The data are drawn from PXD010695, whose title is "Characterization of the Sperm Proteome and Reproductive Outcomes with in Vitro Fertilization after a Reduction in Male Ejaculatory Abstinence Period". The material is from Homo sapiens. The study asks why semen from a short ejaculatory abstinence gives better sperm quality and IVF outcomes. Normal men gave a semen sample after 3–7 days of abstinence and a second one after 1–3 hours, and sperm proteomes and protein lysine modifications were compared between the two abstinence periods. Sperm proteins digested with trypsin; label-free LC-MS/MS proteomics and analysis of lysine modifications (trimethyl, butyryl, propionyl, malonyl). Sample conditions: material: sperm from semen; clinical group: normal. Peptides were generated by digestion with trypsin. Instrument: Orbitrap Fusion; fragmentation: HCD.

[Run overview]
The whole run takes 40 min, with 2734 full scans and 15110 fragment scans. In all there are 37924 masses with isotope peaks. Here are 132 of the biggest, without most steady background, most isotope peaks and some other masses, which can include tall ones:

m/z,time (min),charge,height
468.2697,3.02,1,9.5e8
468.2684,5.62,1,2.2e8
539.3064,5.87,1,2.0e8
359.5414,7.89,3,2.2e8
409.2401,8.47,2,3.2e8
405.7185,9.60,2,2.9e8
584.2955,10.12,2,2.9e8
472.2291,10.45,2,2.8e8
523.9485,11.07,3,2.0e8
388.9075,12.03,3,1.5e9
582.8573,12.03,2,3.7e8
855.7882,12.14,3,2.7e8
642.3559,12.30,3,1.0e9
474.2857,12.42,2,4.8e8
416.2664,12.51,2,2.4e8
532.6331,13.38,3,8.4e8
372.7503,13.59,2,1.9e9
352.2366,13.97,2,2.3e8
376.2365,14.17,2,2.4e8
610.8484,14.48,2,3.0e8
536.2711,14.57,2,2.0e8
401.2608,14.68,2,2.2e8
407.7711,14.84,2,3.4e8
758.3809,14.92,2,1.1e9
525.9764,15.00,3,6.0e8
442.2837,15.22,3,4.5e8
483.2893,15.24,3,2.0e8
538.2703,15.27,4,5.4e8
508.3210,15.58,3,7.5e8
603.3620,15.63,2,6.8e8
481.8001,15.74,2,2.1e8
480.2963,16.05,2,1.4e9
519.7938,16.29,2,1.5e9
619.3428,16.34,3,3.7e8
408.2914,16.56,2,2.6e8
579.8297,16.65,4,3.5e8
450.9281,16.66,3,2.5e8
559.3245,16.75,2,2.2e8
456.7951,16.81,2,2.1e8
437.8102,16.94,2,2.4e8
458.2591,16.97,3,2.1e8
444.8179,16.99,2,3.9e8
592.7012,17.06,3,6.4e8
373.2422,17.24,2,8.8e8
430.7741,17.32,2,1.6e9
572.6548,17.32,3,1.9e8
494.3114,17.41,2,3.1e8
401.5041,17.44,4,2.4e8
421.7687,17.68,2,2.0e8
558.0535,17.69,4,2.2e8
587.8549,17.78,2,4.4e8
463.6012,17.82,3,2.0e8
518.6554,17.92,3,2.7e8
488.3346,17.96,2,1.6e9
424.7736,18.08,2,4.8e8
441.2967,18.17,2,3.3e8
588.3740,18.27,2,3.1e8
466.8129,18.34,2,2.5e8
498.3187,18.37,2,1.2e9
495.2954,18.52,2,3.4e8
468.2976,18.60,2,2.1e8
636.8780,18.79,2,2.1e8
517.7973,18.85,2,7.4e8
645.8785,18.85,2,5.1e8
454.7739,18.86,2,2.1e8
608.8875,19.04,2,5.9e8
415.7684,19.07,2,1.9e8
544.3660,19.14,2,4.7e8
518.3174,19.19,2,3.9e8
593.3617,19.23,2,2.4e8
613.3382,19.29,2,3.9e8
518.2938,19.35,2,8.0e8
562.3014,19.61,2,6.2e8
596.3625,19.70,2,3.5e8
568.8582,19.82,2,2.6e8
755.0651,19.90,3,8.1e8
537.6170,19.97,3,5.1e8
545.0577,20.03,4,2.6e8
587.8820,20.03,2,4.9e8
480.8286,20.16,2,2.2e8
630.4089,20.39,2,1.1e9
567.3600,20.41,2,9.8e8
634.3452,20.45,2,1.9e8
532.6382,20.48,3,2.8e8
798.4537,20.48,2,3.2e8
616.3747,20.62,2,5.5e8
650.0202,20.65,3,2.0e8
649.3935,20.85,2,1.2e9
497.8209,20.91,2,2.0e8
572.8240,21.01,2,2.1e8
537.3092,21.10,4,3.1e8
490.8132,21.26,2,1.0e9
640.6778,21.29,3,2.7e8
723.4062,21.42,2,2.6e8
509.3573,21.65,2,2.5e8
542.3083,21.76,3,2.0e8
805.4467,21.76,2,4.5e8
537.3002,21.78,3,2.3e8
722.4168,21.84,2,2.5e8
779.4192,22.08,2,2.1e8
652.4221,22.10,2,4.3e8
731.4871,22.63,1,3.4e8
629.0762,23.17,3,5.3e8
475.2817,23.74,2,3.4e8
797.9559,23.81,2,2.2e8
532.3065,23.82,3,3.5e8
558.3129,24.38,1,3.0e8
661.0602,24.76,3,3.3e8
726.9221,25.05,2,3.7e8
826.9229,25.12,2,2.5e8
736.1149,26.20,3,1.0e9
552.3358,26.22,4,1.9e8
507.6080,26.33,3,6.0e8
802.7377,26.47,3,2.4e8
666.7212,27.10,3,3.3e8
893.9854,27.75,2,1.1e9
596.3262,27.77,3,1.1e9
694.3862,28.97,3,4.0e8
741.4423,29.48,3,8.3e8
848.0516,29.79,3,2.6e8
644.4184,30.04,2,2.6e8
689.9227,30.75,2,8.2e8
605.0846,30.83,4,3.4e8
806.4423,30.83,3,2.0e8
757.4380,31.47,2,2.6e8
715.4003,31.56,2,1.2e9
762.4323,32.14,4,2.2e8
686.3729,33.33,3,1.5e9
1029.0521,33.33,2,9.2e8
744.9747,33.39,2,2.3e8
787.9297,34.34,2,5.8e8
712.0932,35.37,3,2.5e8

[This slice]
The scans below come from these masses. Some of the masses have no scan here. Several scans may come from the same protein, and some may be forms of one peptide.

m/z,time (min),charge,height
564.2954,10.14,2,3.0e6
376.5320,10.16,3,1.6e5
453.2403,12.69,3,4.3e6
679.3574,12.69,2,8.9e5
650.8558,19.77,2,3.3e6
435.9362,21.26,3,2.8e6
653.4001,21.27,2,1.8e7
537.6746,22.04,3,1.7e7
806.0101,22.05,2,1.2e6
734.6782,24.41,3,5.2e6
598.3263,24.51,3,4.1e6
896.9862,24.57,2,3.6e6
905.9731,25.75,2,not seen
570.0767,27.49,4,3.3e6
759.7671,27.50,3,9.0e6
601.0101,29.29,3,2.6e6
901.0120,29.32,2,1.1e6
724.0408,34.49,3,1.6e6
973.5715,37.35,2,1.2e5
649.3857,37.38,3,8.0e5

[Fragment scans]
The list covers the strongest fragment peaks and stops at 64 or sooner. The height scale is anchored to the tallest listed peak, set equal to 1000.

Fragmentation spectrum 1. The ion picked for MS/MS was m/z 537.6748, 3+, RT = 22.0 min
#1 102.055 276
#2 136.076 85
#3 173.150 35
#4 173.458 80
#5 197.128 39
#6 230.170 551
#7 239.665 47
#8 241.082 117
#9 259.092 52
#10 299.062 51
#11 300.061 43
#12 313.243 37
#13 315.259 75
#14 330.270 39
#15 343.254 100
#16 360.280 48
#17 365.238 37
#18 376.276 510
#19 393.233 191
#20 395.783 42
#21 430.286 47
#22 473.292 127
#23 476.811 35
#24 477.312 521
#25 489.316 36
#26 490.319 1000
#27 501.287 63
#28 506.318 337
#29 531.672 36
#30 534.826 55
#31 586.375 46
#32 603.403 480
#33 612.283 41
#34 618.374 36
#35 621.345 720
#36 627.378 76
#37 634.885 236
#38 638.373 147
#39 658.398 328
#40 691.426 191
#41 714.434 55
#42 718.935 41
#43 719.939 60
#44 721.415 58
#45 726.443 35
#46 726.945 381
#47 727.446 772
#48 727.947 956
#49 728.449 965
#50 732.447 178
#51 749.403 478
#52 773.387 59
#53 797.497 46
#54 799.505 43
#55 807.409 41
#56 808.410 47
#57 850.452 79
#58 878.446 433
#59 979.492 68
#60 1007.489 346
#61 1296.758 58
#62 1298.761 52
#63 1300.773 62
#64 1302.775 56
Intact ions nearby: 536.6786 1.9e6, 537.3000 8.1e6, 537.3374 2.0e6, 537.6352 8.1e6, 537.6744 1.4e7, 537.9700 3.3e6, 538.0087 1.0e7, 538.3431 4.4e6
First choice: (tmt)-LSLDYGK(tmt)K(tmt) (near certain, 99%)
Source protein: Tubulin alpha-8 chain (TUBA8, Q9NY65)
Annotation:
#1 102.055 276 n/a
#2 136.076 85 imm(Y)
#3 173.150 35 n/a
#4 173.458 80 n/a
#5 197.128 39 n/a
#6 230.170 551 tag ion
#7 239.665 47 n/a
#8 241.082 117 n/a
#9 259.092 52 n/a
#10 299.062 51 n/a
#11 300.061 43 n/a
#12 313.243 37 n/a
#13 315.259 75 a1
#14 330.270 39 n/a
#15 343.254 100 b1
#16 360.280 48 n/a
#17 365.238 37 n/a
#18 376.276 510 y1
#19 393.233 191 n/a
#20 395.783 42 y3(2+)
#21 430.286 47 b2
#22 473.292 127 n/a
#23 476.811 35 n/a
#24 477.312 521 y4(2+)
#25 489.316 36 n/a
#26 490.319 1000 n/a
#27 501.287 63 n/a
#28 506.318 337 n/a
#29 531.672 36 parent-H2O(3+)
#30 534.826 55 y5(2+)
#31 586.375 46 n/a
#32 603.403 480 n/a
#33 612.283 41 n/a
#34 618.374 36 b7(2+)
#35 621.345 720 n/a
#36 627.378 76 n/a
#37 634.885 236 y7(2+)
#38 638.373 147 n/a
#39 658.398 328 b4
#40 691.426 191 n/a
#41 714.434 55 n/a
#42 718.935 41 n/a
#43 719.939 60 n/a
#44 721.415 58 n/a
#45 726.443 35 n/a
#46 726.945 381 n/a
#47 727.446 772 n/a
#48 727.947 956 n/a
#49 728.449 965 n/a
#50 732.447 178 n/a
#51 749.403 478 n/a
#52 773.387 59 n/a
#53 797.497 46 n/a
#54 799.505 43 n/a
#55 807.409 41 n/a
#56 808.410 47 n/a
#57 850.452 79 n/a
#58 878.446 433 n/a
#59 979.492 68 n/a
#60 1007.489 346 n/a
#61 1296.758 58 n/a
#62 1298.761 52 n/a
#63 1300.773 62 n/a
#64 1302.775 56 n/a
Probable co-eluting peptide: (tmt)-YIDQEELNK(tmt), charge 3, m/z 537.30; its peaks: y2 490.319, b2 506.318, y3 603.403, b3 621.345, y4 732.447, b4 749.403, b5 878.446, b6 1007.489

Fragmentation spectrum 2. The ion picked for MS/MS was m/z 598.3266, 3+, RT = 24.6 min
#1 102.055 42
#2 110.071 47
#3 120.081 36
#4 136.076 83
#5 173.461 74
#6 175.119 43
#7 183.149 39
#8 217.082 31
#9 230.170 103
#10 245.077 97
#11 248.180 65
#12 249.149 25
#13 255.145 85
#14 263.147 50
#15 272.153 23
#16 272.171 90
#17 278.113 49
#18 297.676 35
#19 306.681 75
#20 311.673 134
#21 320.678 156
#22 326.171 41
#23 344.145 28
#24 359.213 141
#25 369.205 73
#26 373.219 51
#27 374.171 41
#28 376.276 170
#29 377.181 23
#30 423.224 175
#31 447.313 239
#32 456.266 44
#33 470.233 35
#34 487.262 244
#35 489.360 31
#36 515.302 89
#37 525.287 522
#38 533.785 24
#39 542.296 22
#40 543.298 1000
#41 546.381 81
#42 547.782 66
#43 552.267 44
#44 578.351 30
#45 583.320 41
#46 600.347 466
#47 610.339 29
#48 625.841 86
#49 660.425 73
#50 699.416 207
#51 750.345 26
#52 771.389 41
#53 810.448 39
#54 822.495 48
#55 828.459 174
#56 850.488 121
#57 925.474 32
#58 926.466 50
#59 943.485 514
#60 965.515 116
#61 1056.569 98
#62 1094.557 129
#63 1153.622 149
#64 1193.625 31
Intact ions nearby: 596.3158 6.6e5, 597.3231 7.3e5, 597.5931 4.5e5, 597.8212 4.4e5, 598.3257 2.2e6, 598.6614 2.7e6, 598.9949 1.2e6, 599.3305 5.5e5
First choice: (tmt)-EPSPPIDEVINTPR (near certain, 99%)
Source protein: Importin subunit alpha-7 (KPNA6, O60684)
Annotation:
#1 102.055 42 imm(E)
#2 110.071 47 n/a
#3 120.081 36 n/a
#4 136.076 83 n/a
#5 173.461 74 n/a
#6 175.119 43 y1
#7 183.149 39 n/a
#8 217.082 31 DE-CO internal
#9 230.170 103 tag ion
#10 245.077 97 DE internal
#11 248.180 65 n/a
#12 249.149 25 n/a
#13 255.145 85 y2-NH3
#14 263.147 50 n/a
#15 272.153 23 n/a
#16 272.171 90 y2
#17 278.113 49 n/a
#18 297.676 35 n/a
#19 306.681 75 n/a
#20 311.673 134 n/a
#21 320.678 156 n/a
#22 326.171 41 PID internal
#23 344.145 28 DEV internal
#24 359.213 141 b1
#25 369.205 73 n/a
#26 373.219 51 y3
#27 374.171 41 n/a
#28 376.276 170 n/a
#29 377.181 23 n/a
#30 423.224 175 PPID internal
#31 447.313 239 n/a
#32 456.266 44 b2
#33 470.233 35 y4-NH3
#34 487.262 244 y4
#35 489.360 31 n/a
#36 515.302 89 a3
#37 525.287 522 b3-H2O
#38 533.785 24 n/a
#39 542.296 22 n/a
#40 543.298 1000 b3
#41 546.381 81 n/a
#42 547.782 66 n/a
#43 552.267 44 PPIDE internal
#44 578.351 30 n/a
#45 583.320 41 y5-NH3
#46 600.347 466 y5
#47 610.339 29 n/a
#48 625.841 86 y11(2+)
#49 660.425 73 n/a
#50 699.416 207 y6
#51 750.345 26 n/a
#52 771.389 41 n/a
#53 810.448 39 y7-H2O
#54 822.495 48 a6
#55 828.459 174 y7
#56 850.488 121 b6
#57 925.474 32 y8-H2O
#58 926.466 50 y8-NH3
#59 943.485 514 y8
#60 965.515 116 b7
#61 1056.569 98 y9
#62 1094.557 129 b8
#63 1153.622 149 y10
#64 1193.625 31 b9

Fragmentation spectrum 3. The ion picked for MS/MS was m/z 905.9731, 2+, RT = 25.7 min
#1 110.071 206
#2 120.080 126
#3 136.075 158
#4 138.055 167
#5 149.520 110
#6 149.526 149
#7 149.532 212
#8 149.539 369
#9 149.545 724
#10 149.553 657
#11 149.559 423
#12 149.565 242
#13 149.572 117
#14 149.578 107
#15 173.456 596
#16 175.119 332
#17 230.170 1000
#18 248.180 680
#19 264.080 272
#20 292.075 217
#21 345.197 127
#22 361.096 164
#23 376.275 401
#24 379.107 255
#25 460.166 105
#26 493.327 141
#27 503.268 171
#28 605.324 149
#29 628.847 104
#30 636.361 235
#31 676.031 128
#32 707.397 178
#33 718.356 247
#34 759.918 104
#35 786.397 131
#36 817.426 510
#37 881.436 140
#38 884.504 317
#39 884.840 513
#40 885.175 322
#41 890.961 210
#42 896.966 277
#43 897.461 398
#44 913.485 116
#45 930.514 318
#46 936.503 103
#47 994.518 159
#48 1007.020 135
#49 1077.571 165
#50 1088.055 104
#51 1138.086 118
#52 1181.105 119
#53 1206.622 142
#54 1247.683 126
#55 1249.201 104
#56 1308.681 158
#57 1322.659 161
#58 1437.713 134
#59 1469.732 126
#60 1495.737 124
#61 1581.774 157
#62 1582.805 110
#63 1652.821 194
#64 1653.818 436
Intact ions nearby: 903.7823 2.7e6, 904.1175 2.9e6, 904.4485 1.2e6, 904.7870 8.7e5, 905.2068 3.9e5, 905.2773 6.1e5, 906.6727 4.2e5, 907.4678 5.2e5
First choice: (tmt)-SGESQVLFETEISR (near certain, 99%)
Source protein: Heat shock 70 kDa protein 13 (HSPA13, P48723)
Annotation:
#1 110.071 206 n/a
#2 120.080 126 imm(F)
#3 136.075 158 n/a
#4 138.055 167 n/a
#5 149.520 110 n/a
#6 149.526 149 n/a
#7 149.532 212 n/a
#8 149.539 369 n/a
#9 149.545 724 n/a
#10 149.553 657 n/a
#11 149.559 423 n/a
#12 149.565 242 n/a
#13 149.572 117 n/a
#14 149.578 107 n/a
#15 173.456 596 n/a
#16 175.119 332 y1
#17 230.170 1000 tag ion
#18 248.180 680 n/a
#19 264.080 272 n/a
#20 292.075 217 n/a
#21 345.197 127 n/a
#22 361.096 164 n/a
#23 376.275 401 n/a
#24 379.107 255 n/a
#25 460.166 105 n/a
#26 493.327 141 n/a
#27 503.268 171 b3
#28 605.324 149 y5
#29 628.847 104 n/a
#30 636.361 235 n/a
#31 676.031 128 n/a
#32 707.397 178 n/a
#33 718.356 247 b5
#34 759.918 104 n/a
#35 786.397 131 n/a
#36 817.426 510 b6
#37 881.436 140 y7
#38 884.504 317 n/a
#39 884.840 513 n/a
#40 885.175 322 n/a
#41 890.961 210 n/a
#42 896.966 277 parent-H2O(2+)
#43 897.461 398 parent-NH3(2+)
#44 913.485 116 b7-NH3
#45 930.514 318 b7
#46 936.503 103 n/a
#47 994.518 159 y8
#48 1007.020 135 n/a
#49 1077.571 165 b8
#50 1088.055 104 n/a
#51 1138.086 118 n/a
#52 1181.105 119 n/a
#53 1206.622 142 b9
#54 1247.683 126 n/a
#55 1249.201 104 n/a
#56 1308.681 158 y11
#57 1322.659 161 n/a
#58 1437.713 134 y12
#59 1469.732 126 n/a
#60 1495.737 124 n/a
#61 1581.774 157 n/a
#62 1582.805 110 n/a
#63 1652.821 194 n/a
#64 1653.818 436 n/a

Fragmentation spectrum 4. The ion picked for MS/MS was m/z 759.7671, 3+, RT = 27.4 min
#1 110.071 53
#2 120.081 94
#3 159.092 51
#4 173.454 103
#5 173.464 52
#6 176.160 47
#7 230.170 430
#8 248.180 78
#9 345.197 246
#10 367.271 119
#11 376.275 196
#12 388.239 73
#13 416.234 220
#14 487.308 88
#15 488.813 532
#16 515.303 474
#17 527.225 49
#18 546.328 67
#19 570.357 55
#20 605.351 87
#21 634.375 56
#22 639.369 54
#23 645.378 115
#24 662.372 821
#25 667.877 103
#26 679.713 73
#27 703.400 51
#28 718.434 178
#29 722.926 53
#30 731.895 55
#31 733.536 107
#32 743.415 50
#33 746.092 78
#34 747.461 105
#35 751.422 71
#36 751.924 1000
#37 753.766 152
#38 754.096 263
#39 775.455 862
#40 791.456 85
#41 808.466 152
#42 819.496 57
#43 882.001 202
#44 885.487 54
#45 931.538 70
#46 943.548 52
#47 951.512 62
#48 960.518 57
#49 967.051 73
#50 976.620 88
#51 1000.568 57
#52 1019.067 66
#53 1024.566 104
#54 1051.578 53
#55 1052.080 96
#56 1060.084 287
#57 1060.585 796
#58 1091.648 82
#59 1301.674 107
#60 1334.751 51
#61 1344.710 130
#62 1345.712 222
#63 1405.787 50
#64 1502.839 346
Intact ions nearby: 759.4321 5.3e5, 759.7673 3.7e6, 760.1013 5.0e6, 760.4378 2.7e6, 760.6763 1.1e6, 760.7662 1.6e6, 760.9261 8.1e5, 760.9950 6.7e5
First choice: (tmt)-DAVFIPAGWDNEK(tmt)K(tmt) (near certain, 99%)
Source protein: Cytoplasmic dynein 1 light intermediate chain 2 (DYNC1LI2, O43237)
Annotation:
#1 110.071 53 n/a
#2 120.081 94 imm(F)
#3 159.092 51 imm(W)
#4 173.454 103 n/a
#5 173.464 52 n/a
#6 176.160 47 n/a
#7 230.170 430 tag ion
#8 248.180 78 n/a
#9 345.197 246 b1
#10 367.271 119 y2(2+)
#11 376.275 196 y1
#12 388.239 73 a2
#13 416.234 220 b2
#14 487.308 88 a3
#15 488.813 532 y4(2+)
#16 515.303 474 b3
#17 527.225 49 PAGWD internal
#18 546.328 67 y5(2+)
#19 570.357 55 n/a
#20 605.351 87 n/a
#21 634.375 56 a4
#22 639.369 54 y6(2+)
#23 645.378 115 n/a
#24 662.372 821 b4
#25 667.877 103 y7(2+)
#26 679.713 73 n/a
#27 703.400 51 y8(2+)
#28 718.434 178 n/a
#29 722.926 53 n/a
#30 731.895 55 n/a
#31 733.536 107 y2
#32 743.415 50 y9-NH3(2+)
#33 746.092 78 n/a
#34 747.461 105 a5
#35 751.422 71 n/a
#36 751.924 1000 y9(2+)
#37 753.766 152 parent-H2O(3+)
#38 754.096 263 parent-NH3(3+)
#39 775.455 862 b5
#40 791.456 85 n/a
#41 808.466 152 y10(2+)
#42 819.496 57 n/a
#43 882.001 202 y11(2+)
#44 885.487 54 n/a
#45 931.538 70 y12(2+)
#46 943.548 52 b7
#47 951.512 62 b13(2+)
#48 960.518 57 n/a
#49 967.051 73 y13(2+)
#50 976.620 88 y4
#51 1000.568 57 b8
#52 1019.067 66 n/a
#53 1024.566 104 n/a
#54 1051.578 53 n/a
#55 1052.080 96 n/a
#56 1060.084 287 n/a
#57 1060.585 796 n/a
#58 1091.648 82 y5
#59 1301.674 107 b10
#60 1334.751 51 y7
#61 1344.710 130 n/a
#62 1345.712 222 n/a
#63 1405.787 50 y8
#64 1502.839 346 y9

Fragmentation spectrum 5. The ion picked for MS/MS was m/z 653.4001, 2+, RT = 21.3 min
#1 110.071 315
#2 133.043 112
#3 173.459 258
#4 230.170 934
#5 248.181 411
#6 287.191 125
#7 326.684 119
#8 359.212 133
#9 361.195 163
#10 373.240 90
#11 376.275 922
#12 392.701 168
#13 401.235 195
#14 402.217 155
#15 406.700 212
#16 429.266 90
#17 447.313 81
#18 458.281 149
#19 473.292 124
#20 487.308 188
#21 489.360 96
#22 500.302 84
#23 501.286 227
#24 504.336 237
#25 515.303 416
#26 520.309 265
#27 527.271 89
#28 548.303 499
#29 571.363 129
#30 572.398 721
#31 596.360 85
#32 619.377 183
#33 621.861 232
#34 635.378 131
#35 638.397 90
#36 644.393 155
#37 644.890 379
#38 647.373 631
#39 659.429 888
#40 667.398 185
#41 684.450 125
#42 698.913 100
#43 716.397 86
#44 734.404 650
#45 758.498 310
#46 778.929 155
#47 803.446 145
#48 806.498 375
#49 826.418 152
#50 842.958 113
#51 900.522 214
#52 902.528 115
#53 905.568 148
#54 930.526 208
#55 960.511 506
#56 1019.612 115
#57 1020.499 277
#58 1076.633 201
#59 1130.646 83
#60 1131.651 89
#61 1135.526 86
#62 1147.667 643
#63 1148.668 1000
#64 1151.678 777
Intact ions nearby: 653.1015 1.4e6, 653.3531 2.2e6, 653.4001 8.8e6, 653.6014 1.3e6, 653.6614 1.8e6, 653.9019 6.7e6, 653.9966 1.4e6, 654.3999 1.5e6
First choice: (tmt)-GNFVSPVK(tmt) (near certain, 99%)
Source protein: Pro-cathepsin H (CTSH, P09668)
Annotation:
#1 110.071 315 n/a
#2 133.043 112 n/a
#3 173.459 258 n/a
#4 230.170 934 tag ion
#5 248.181 411 n/a
#6 287.191 125 b1
#7 326.684 119 n/a
#8 359.212 133 n/a
#9 361.195 163 n/a
#10 373.240 90 a2
#11 376.275 922 y1
#12 392.701 168 n/a
#13 401.235 195 b2
#14 402.217 155 n/a
#15 406.700 212 n/a
#16 429.266 90 n/a
#17 447.313 81 n/a
#18 458.281 149 n/a
#19 473.292 124 n/a
#20 487.308 188 n/a
#21 489.360 96 n/a
#22 500.302 84 n/a
#23 501.286 227 n/a
#24 504.336 237 n/a
#25 515.303 416 n/a
#26 520.309 265 a3
#27 527.271 89 n/a
#28 548.303 499 b3
#29 571.363 129 n/a
#30 572.398 721 y3
#31 596.360 85 n/a
#32 619.377 183 a4
#33 621.861 232 n/a
#34 635.378 131 n/a
#35 638.397 90 n/a
#36 644.393 155 parent-H2O(2+)
#37 644.890 379 parent-NH3(2+)
#38 647.373 631 b4
#39 659.429 888 y4
#40 667.398 185 n/a
#41 684.450 125 n/a
#42 698.913 100 n/a
#43 716.397 86 b5-H2O
#44 734.404 650 b5
#45 758.498 310 y5
#46 778.929 155 n/a
#47 803.446 145 n/a
#48 806.498 375 n/a
#49 826.418 152 n/a
#50 842.958 113 n/a
#51 900.522 214 n/a
#52 902.528 115 a7
#53 905.568 148 y6
#54 930.526 208 b7
#55 960.511 506 n/a
#56 1019.612 115 y7
#57 1020.499 277 n/a
#58 1076.633 201 n/a
#59 1130.646 83 n/a
#60 1131.651 89 n/a
#61 1135.526 86 n/a
#62 1147.667 643 n/a
#63 1148.668 1000 n/a
#64 1151.678 777 n/a

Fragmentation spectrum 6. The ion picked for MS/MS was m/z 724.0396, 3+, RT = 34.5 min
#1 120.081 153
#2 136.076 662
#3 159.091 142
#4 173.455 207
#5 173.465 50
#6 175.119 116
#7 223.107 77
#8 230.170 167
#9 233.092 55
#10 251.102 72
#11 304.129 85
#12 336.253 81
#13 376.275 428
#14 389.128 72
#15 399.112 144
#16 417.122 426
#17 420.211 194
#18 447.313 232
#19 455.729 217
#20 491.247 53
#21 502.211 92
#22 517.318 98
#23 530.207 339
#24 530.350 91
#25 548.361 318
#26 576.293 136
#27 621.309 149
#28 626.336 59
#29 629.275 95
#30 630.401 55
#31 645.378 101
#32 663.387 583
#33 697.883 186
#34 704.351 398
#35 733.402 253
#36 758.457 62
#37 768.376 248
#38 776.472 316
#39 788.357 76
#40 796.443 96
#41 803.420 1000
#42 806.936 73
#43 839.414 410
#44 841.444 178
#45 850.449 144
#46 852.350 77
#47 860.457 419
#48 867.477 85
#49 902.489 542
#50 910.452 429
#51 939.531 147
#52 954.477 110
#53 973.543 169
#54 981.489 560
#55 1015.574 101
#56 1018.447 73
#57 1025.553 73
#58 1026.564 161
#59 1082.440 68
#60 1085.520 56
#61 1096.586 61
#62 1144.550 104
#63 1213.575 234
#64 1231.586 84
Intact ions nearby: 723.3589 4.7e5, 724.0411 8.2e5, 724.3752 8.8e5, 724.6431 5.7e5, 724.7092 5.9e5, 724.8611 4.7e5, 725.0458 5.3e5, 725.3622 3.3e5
First choice: (tmt)-EFDFAAAYSYLDTAK(tmt) (near certain, 99%)
Source protein: Secernin-3 (SCRN3, Q0VDG4)
Annotation:
#1 120.081 153 imm(F)
#2 136.076 662 imm(Y)
#3 159.091 142 n/a
#4 173.455 207 n/a
#5 173.465 50 n/a
#6 175.119 116 n/a
#7 223.107 77 YS-CO internal
#8 230.170 167 tag ion
#9 233.092 55 YS-H2O internal
#10 251.102 72 YS internal
#11 304.129 85 n/a
#12 336.253 81 n/a
#13 376.275 428 y1
#14 389.128 72 n/a
#15 399.112 144 n/a
#16 417.122 426 n/a
#17 420.211 194 n/a
#18 447.313 232 y2
#19 455.729 217 n/a
#20 491.247 53 n/a
#21 502.211 92 n/a
#22 517.318 98 n/a
#23 530.207 339 n/a
#24 530.350 91 y3-H2O
#25 548.361 318 y3
#26 576.293 136 n/a
#27 621.309 149 b3
#28 626.336 59 n/a
#29 629.275 95 n/a
#30 630.401 55 n/a
#31 645.378 101 y4-H2O
#32 663.387 583 y4
#33 697.883 186 n/a
#34 704.351 398 n/a
#35 733.402 253 n/a
#36 758.457 62 y5-H2O
#37 768.376 248 b4
#38 776.472 316 y5
#39 788.357 76 n/a
#40 796.443 96 n/a
#41 803.420 1000 n/a
#42 806.936 73 n/a
#43 839.414 410 b5
#44 841.444 178 n/a
#45 850.449 144 n/a
#46 852.350 77 n/a
#47 860.457 419 n/a
#48 867.477 85 n/a
#49 902.489 542 n/a
#50 910.452 429 b6
#51 939.531 147 y6
#52 954.477 110 n/a
#53 973.543 169 n/a
#54 981.489 560 b7
#55 1015.574 101 n/a
#56 1018.447 73 n/a
#57 1025.553 73 n/a
#58 1026.564 161 y7
#59 1082.440 68 n/a
#60 1085.520 56 n/a
#61 1096.586 61 n/a
#62 1144.550 104 b8
#63 1213.575 234 b9-H2O
#64 1231.586 84 b9

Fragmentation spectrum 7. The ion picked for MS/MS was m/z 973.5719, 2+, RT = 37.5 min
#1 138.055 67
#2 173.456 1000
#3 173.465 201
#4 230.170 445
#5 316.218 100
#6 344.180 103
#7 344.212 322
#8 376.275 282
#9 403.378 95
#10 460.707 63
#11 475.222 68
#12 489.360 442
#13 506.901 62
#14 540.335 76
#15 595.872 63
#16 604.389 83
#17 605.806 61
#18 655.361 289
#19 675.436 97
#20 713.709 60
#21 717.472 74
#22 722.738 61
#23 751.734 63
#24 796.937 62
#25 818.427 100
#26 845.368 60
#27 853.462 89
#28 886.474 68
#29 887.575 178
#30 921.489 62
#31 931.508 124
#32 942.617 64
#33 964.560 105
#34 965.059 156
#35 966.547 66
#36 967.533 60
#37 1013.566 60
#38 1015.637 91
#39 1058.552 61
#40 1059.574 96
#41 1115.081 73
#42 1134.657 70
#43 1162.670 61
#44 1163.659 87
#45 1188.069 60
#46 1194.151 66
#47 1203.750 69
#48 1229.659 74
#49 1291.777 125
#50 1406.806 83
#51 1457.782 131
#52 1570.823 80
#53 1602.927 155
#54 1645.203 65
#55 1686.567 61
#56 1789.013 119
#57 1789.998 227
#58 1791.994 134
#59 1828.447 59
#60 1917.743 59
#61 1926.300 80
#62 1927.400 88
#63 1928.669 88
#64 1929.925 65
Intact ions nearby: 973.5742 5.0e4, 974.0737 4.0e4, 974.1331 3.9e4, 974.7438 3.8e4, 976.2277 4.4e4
First choice: (tmt)-NPVDYIQGLLDLK(tmt) (near certain, 99%)
Source protein: Cullin-3 (CUL3, Q13618)
Annotation:
#1 138.055 67 n/a
#2 173.456 1000 n/a
#3 173.465 201 n/a
#4 230.170 445 tag ion
#5 316.218 100 a1
#6 344.180 103 n/a
#7 344.212 322 b1
#8 376.275 282 y1
#9 403.378 95 n/a
#10 460.707 63 n/a
#11 475.222 68 PVDY internal
#12 489.360 442 y2
#13 506.901 62 n/a
#14 540.335 76 b3
#15 595.872 63 n/a
#16 604.389 83 y3
#17 605.806 61 n/a
#18 655.361 289 b4
#19 675.436 97 n/a
#20 713.709 60 n/a
#21 717.472 74 y4
#22 722.738 61 n/a
#23 751.734 63 n/a
#24 796.937 62 n/a
#25 818.427 100 b5
#26 845.368 60 n/a
#27 853.462 89 n/a
#28 886.474 68 n/a
#29 887.575 178 y6
#30 921.489 62 n/a
#31 931.508 124 b6
#32 942.617 64 n/a
#33 964.560 105 parent-H2O(2+)
#34 965.059 156 parent-NH3(2+)
#35 966.547 66 n/a
#36 967.533 60 n/a
#37 1013.566 60 n/a
#38 1015.637 91 y7
#39 1058.552 61 n/a
#40 1059.574 96 b7
#41 1115.081 73 n/a
#42 1134.657 70 n/a
#43 1162.670 61 n/a
#44 1163.659 87 n/a
#45 1188.069 60 n/a
#46 1194.151 66 n/a
#47 1203.750 69 n/a
#48 1229.659 74 b9
#49 1291.777 125 y9
#50 1406.806 83 y10
#51 1457.782 131 b11
#52 1570.823 80 n/a
#53 1602.927 155 y12
#54 1645.203 65 n/a
#55 1686.567 61 n/a
#56 1789.013 119 n/a
#57 1789.998 227 n/a
#58 1791.994 134 n/a
#59 1828.447 59 n/a
#60 1917.743 59 n/a
#61 1926.300 80 n/a
#62 1927.400 88 n/a
#63 1928.669 88 n/a
#64 1929.925 65 n/a

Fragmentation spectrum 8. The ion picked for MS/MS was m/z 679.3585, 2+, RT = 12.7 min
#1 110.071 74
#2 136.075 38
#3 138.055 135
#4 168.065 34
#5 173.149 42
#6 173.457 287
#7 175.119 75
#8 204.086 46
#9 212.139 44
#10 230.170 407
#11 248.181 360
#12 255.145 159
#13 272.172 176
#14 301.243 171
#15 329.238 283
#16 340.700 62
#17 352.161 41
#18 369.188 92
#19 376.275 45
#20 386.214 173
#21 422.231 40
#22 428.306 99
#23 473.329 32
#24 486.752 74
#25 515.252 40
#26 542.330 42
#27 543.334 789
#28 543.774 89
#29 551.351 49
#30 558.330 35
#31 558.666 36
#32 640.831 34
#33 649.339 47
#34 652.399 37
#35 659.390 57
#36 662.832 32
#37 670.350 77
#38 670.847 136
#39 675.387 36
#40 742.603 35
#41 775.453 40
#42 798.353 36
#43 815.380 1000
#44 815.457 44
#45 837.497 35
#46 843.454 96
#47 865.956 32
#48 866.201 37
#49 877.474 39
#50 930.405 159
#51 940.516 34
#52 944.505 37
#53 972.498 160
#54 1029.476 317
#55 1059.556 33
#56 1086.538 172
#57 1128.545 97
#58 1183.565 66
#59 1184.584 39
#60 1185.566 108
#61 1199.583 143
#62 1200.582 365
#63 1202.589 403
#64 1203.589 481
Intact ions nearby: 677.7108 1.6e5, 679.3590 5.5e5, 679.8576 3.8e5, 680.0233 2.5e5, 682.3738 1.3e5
First choice: (tmt)-VVDHYENPR (near certain, 99%)
Source protein: Iron-sulfur cluster assembly enzyme ISCU (ISCU, Q9H1K1)
Annotation:
#1 110.071 74 imm(H)
#2 136.075 38 imm(Y)
#3 138.055 135 n/a
#4 168.065 34 n/a
#5 173.149 42 n/a
#6 173.457 287 n/a
#7 175.119 75 y1
#8 204.086 46 n/a
#9 212.139 44 n/a
#10 230.170 407 tag ion
#11 248.181 360 n/a
#12 255.145 159 y2-NH3
#13 272.172 176 y2
#14 301.243 171 a1
#15 329.238 283 b1
#16 340.700 62 b4(2+)
#17 352.161 41 VDH internal
#18 369.188 92 y3-NH3
#19 376.275 45 n/a
#20 386.214 173 y3
#21 422.231 40 b5(2+)
#22 428.306 99 b2
#23 473.329 32 n/a
#24 486.752 74 b6(2+)
#25 515.252 40 y4
#26 542.330 42 n/a
#27 543.334 789 b3
#28 543.774 89 b7(2+)
#29 551.351 49 n/a
#30 558.330 35 n/a
#31 558.666 36 n/a
#32 640.831 34 n/a
#33 649.339 47 n/a
#34 652.399 37 n/a
#35 659.390 57 n/a
#36 662.832 32 n/a
#37 670.350 77 parent-H2O(2+)
#38 670.847 136 parent-NH3(2+)
#39 675.387 36 n/a
#40 742.603 35 n/a
#41 775.453 40 n/a
#42 798.353 36 y6-NH3
#43 815.380 1000 y6
#44 815.457 44 a5
#45 837.497 35 n/a
#46 843.454 96 b5
#47 865.956 32 n/a
#48 866.201 37 n/a
#49 877.474 39 n/a
#50 930.405 159 y7
#51 940.516 34 n/a
#52 944.505 37 a6
#53 972.498 160 b6
#54 1029.476 317 y8
#55 1059.556 33 n/a
#56 1086.538 172 b7
#57 1128.545 97 n/a
#58 1183.565 66 n/a
#59 1184.584 39 n/a
#60 1185.566 108 n/a
#61 1199.583 143 n/a
#62 1200.582 365 n/a
#63 1202.589 403 n/a
#64 1203.589 481 n/a

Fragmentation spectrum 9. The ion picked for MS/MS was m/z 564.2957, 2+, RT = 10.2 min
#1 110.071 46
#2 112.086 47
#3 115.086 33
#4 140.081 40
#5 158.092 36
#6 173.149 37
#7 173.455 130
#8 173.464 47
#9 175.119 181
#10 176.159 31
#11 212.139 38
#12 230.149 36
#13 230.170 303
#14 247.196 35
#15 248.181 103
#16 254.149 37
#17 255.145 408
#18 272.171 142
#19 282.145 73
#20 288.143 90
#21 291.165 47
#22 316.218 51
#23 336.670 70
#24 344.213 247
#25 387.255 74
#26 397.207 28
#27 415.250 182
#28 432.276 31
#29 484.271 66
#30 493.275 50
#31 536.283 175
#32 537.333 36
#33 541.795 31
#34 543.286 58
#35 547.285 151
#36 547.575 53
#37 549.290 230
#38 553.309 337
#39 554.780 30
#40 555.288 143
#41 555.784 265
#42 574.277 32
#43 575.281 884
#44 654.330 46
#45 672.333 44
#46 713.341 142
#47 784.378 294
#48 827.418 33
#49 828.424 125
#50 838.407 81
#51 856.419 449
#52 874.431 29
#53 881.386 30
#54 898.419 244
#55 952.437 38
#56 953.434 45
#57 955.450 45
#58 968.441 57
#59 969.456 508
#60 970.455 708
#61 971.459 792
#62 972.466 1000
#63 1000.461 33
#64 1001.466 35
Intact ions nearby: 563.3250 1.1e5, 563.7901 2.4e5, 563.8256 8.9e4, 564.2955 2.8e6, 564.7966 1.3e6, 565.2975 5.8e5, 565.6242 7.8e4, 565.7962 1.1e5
First choice: (tmt)-NAC(cam)PPSPR (near certain, 99%)
Source protein: Spermatogenesis-associated protein 3 (SPATA3, Q8NHX4)
Annotation:
#1 110.071 46 n/a
#2 112.086 47 imm(R-NH3)
#3 115.086 33 n/a
#4 140.081 40 n/a
#5 158.092 36 y1-NH3
#6 173.149 37 n/a
#7 173.455 130 n/a
#8 173.464 47 n/a
#9 175.119 181 y1
#10 176.159 31 n/a
#11 212.139 38 n/a
#12 230.149 36 n/a
#13 230.170 303 tag ion
#14 247.196 35 n/a
#15 248.181 103 n/a
#16 254.149 37 n/a
#17 255.145 408 y2-NH3
#18 272.171 142 y2
#19 282.145 73 PPS internal
#20 288.143 90 n/a
#21 291.165 47 n/a
#22 316.218 51 a1
#23 336.670 70 n/a
#24 344.213 247 b1
#25 387.255 74 a2
#26 397.207 28 n/a
#27 415.250 182 b2
#28 432.276 31 n/a
#29 484.271 66 n/a
#30 493.275 50 n/a
#31 536.283 175 y5-NH3
#32 537.333 36 n/a
#33 541.795 31 n/a
#34 543.286 58 n/a
#35 547.285 151 a3
#36 547.575 53 n/a
#37 549.290 230 n/a
#38 553.309 337 y5
#39 554.780 30 n/a
#40 555.288 143 parent-H2O(2+)
#41 555.784 265 parent-NH3(2+)
#42 574.277 32 n/a
#43 575.281 884 b3
#44 654.330 46 n/a
#45 672.333 44 b4
#46 713.341 142 y6
#47 784.378 294 y7
#48 827.418 33 n/a
#49 828.424 125 a6
#50 838.407 81 b6-H2O
#51 856.419 449 b6
#52 874.431 29 n/a
#53 881.386 30 n/a
#54 898.419 244 n/a
#55 952.437 38 n/a
#56 953.434 45 n/a
#57 955.450 45 n/a
#58 968.441 57 n/a
#59 969.456 508 n/a
#60 970.455 708 n/a
#61 971.459 792 n/a
#62 972.466 1000 n/a
#63 1000.461 33 n/a
#64 1001.466 35 n/a

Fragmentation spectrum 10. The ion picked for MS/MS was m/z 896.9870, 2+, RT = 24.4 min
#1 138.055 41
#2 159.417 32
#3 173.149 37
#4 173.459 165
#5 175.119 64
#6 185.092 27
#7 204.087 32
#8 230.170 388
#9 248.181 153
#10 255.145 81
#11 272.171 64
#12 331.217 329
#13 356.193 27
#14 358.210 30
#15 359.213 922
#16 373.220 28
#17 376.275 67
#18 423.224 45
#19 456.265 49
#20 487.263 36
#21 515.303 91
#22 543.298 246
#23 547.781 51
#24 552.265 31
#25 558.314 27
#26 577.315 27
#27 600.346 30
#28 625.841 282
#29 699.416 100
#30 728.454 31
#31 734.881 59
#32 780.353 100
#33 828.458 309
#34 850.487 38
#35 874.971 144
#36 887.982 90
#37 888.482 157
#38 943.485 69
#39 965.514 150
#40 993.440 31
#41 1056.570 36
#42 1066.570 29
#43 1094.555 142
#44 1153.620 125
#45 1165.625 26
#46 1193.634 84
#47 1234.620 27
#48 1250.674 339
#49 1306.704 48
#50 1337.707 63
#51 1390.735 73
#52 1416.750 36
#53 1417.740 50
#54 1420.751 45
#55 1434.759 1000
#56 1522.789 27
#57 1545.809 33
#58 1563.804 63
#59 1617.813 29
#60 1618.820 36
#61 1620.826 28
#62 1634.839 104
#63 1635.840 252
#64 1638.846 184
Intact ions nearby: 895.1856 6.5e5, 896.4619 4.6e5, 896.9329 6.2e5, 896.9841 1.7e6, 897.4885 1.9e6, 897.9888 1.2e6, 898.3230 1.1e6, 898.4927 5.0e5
The same neutral mass as scan 2, at another charge and at about the same time. Recurring here: scan 2's y4, y5, y6, y7, y8, y9, y10 and y11(2+).
First choice: (tmt)-EPSPPIDEVINTPR (near certain, 99%)
Source protein: Importin subunit alpha-7 (KPNA6, O60684)
Annotation:
#1 138.055 41 n/a
#2 159.417 32 n/a
#3 173.149 37 n/a
#4 173.459 165 n/a
#5 175.119 64 y1
#6 185.092 27 PS internal
#7 204.087 32 n/a
#8 230.170 388 tag ion
#9 248.181 153 n/a
#10 255.145 81 y2-NH3
#11 272.171 64 y2
#12 331.217 329 a1
#13 356.193 27 y3-NH3
#14 358.210 30 n/a
#15 359.213 922 b1
#16 373.220 28 y3
#17 376.275 67 n/a
#18 423.224 45 PPID internal
#19 456.265 49 b2
#20 487.263 36 y4
#21 515.303 91 a3
#22 543.298 246 b3
#23 547.781 51 n/a
#24 552.265 31 PPIDE internal
#25 558.314 27 n/a
#26 577.315 27 y10(2+)
#27 600.346 30 y5
#28 625.841 282 y11(2+)
#29 699.416 100 y6
#30 728.454 31 n/a
#31 734.881 59 n/a
#32 780.353 100 n/a
#33 828.458 309 y7
#34 850.487 38 b6
#35 874.971 144 n/a
#36 887.982 90 parent-H2O(2+)
#37 888.482 157 parent-H2O(2+) 13C
#38 943.485 69 y8
#39 965.514 150 b7
#40 993.440 31 n/a
#41 1056.570 36 y9
#42 1066.570 29 n/a
#43 1094.555 142 b8
#44 1153.620 125 y10
#45 1165.625 26 a9
#46 1193.634 84 b9
#47 1234.620 27 n/a
#48 1250.674 339 y11
#49 1306.704 48 b10
#50 1337.707 63 y12
#51 1390.735 73 n/a
#52 1416.750 36 y13-H2O
#53 1417.740 50 y13-NH3
#54 1420.751 45 b11
#55 1434.759 1000 y13
#56 1522.789 27 n/a
#57 1545.809 33 n/a
#58 1563.804 63 n/a
#59 1617.813 29 n/a
#60 1618.820 36 n/a
#61 1620.826 28 n/a
#62 1634.839 104 n/a
#63 1635.840 252 n/a
#64 1638.846 184 n/a

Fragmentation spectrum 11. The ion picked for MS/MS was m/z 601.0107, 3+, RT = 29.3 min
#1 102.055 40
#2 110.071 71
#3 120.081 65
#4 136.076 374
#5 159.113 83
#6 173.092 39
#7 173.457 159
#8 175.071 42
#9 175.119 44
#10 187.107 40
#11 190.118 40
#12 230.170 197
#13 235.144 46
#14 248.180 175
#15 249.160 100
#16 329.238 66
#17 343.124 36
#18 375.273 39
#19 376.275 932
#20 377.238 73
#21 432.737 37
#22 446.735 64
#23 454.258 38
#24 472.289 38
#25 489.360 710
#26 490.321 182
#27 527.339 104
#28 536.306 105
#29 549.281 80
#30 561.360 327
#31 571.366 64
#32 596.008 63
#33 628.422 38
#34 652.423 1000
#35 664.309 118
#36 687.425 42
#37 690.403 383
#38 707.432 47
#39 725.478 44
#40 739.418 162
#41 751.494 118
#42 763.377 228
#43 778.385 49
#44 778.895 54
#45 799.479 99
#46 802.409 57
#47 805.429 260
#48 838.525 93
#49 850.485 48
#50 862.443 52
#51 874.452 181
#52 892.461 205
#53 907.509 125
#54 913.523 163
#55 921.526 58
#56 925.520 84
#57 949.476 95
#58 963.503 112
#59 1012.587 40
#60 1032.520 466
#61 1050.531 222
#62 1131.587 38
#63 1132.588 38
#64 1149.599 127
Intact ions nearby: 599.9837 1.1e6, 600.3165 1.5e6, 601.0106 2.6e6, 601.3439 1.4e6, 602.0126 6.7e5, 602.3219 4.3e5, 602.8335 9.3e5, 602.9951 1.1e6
First choice: (tmt)-FLAEN(deam)SASVYIK(tmt) (near certain, 99%)
Source protein: Cullin-3 (CUL3, Q13618)
Annotation:
#1 102.055 40 imm(E)
#2 110.071 71 n/a
#3 120.081 65 imm(F)
#4 136.076 374 imm(Y)
#5 159.113 83 SV-CO internal
#6 173.092 39 n/a
#7 173.457 159 n/a
#8 175.071 42 n/a
#9 175.119 44 n/a
#10 187.107 40 SV internal
#11 190.118 40 n/a
#12 230.170 197 tag ion
#13 235.144 46 n/a
#14 248.180 175 n/a
#15 249.160 100 n/a
#16 329.238 66 n/a
#17 343.124 36 n/a
#18 375.273 39 n/a
#19 376.275 932 y1
#20 377.238 73 b1
#21 432.737 37 n/a
#22 446.735 64 n/a
#23 454.258 38 n/a
#24 472.289 38 n/a
#25 489.360 710 y2
#26 490.321 182 b2
#27 527.339 104 n/a
#28 536.306 105 n/a
#29 549.281 80 n/a
#30 561.360 327 b3
#31 571.366 64 n/a
#32 596.008 63 n/a
#33 628.422 38 n/a
#34 652.423 1000 y3
#35 664.309 118 n/a
#36 687.425 42 n/a
#37 690.403 383 b4
#38 707.432 47 n/a
#39 725.478 44 n/a
#40 739.418 162 n/a
#41 751.494 118 y4
#42 763.377 228 n/a
#43 778.385 49 n/a
#44 778.895 54 n/a
#45 799.479 99 n/a
#46 802.409 57 n/a
#47 805.429 260 b5
#48 838.525 93 y5
#49 850.485 48 n/a
#50 862.443 52 n/a
#51 874.452 181 b6-H2O
#52 892.461 205 b6
#53 907.509 125 n/a
#54 913.523 163 n/a
#55 921.526 58 n/a
#56 925.520 84 n/a
#57 949.476 95 n/a
#58 963.503 112 b7
#59 1012.587 40 n/a
#60 1032.520 466 b8-H2O
#61 1050.531 222 b8
#62 1131.587 38 b9-H2O
#63 1132.588 38 b9-H2O 13C
#64 1149.599 127 b9

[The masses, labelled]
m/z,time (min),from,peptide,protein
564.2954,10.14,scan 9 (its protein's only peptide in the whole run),(tmt)-NAC(cam)PPSPR,SPATA3 (rests on one peptide)
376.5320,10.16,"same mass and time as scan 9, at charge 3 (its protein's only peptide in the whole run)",(tmt)-NAC(cam)PPSPR,SPATA3 (rests on one peptide)
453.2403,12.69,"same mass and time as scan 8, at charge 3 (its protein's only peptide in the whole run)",(tmt)-VVDHYENPR,ISCU (rests on one peptide)
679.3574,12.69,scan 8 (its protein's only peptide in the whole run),(tmt)-VVDHYENPR,ISCU (rests on one peptide)
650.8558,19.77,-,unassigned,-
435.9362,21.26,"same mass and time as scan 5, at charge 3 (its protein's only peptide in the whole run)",(tmt)-GNFVSPVK(tmt),CTSH (rests on one peptide)
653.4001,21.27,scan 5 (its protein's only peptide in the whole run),(tmt)-GNFVSPVK(tmt),CTSH (rests on one peptide)
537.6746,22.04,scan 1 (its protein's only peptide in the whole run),(tmt)-LSLDYGK(tmt)K(tmt),TUBA8 (rests on one peptide)
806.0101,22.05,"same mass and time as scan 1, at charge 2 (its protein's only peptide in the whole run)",(tmt)-LSLDYGK(tmt)K(tmt),TUBA8 (rests on one peptide)
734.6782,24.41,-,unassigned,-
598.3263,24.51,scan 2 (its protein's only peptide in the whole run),(tmt)-EPSPPIDEVINTPR,KPNA6 (rests on one peptide)
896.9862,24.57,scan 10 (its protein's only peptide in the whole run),(tmt)-EPSPPIDEVINTPR,KPNA6 (rests on one peptide)
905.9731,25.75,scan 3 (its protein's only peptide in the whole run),(tmt)-SGESQVLFETEISR,HSPA13 (rests on one peptide)
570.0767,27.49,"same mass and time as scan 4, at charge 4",(tmt)-DAVFIPAGWDNEK(tmt)K(tmt),DYNC1LI2
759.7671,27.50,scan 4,(tmt)-DAVFIPAGWDNEK(tmt)K(tmt),DYNC1LI2
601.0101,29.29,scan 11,(tmt)-FLAEN(deam)SASVYIK(tmt),CUL3
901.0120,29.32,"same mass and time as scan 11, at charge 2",(tmt)-FLAEN(deam)SASVYIK(tmt),CUL3
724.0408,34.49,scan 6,(tmt)-EFDFAAAYSYLDTAK(tmt),SCRN3
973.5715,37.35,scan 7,(tmt)-NPVDYIQGLLDLK(tmt),CUL3
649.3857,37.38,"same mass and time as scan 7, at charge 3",(tmt)-NPVDYIQGLLDLK(tmt),CUL3

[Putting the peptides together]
- Scans 7 and 11: 2 peptides of Cullin-3 (CUL3, Q13618). These scans cover residues 224-235 and 337-349 of its 768 residues.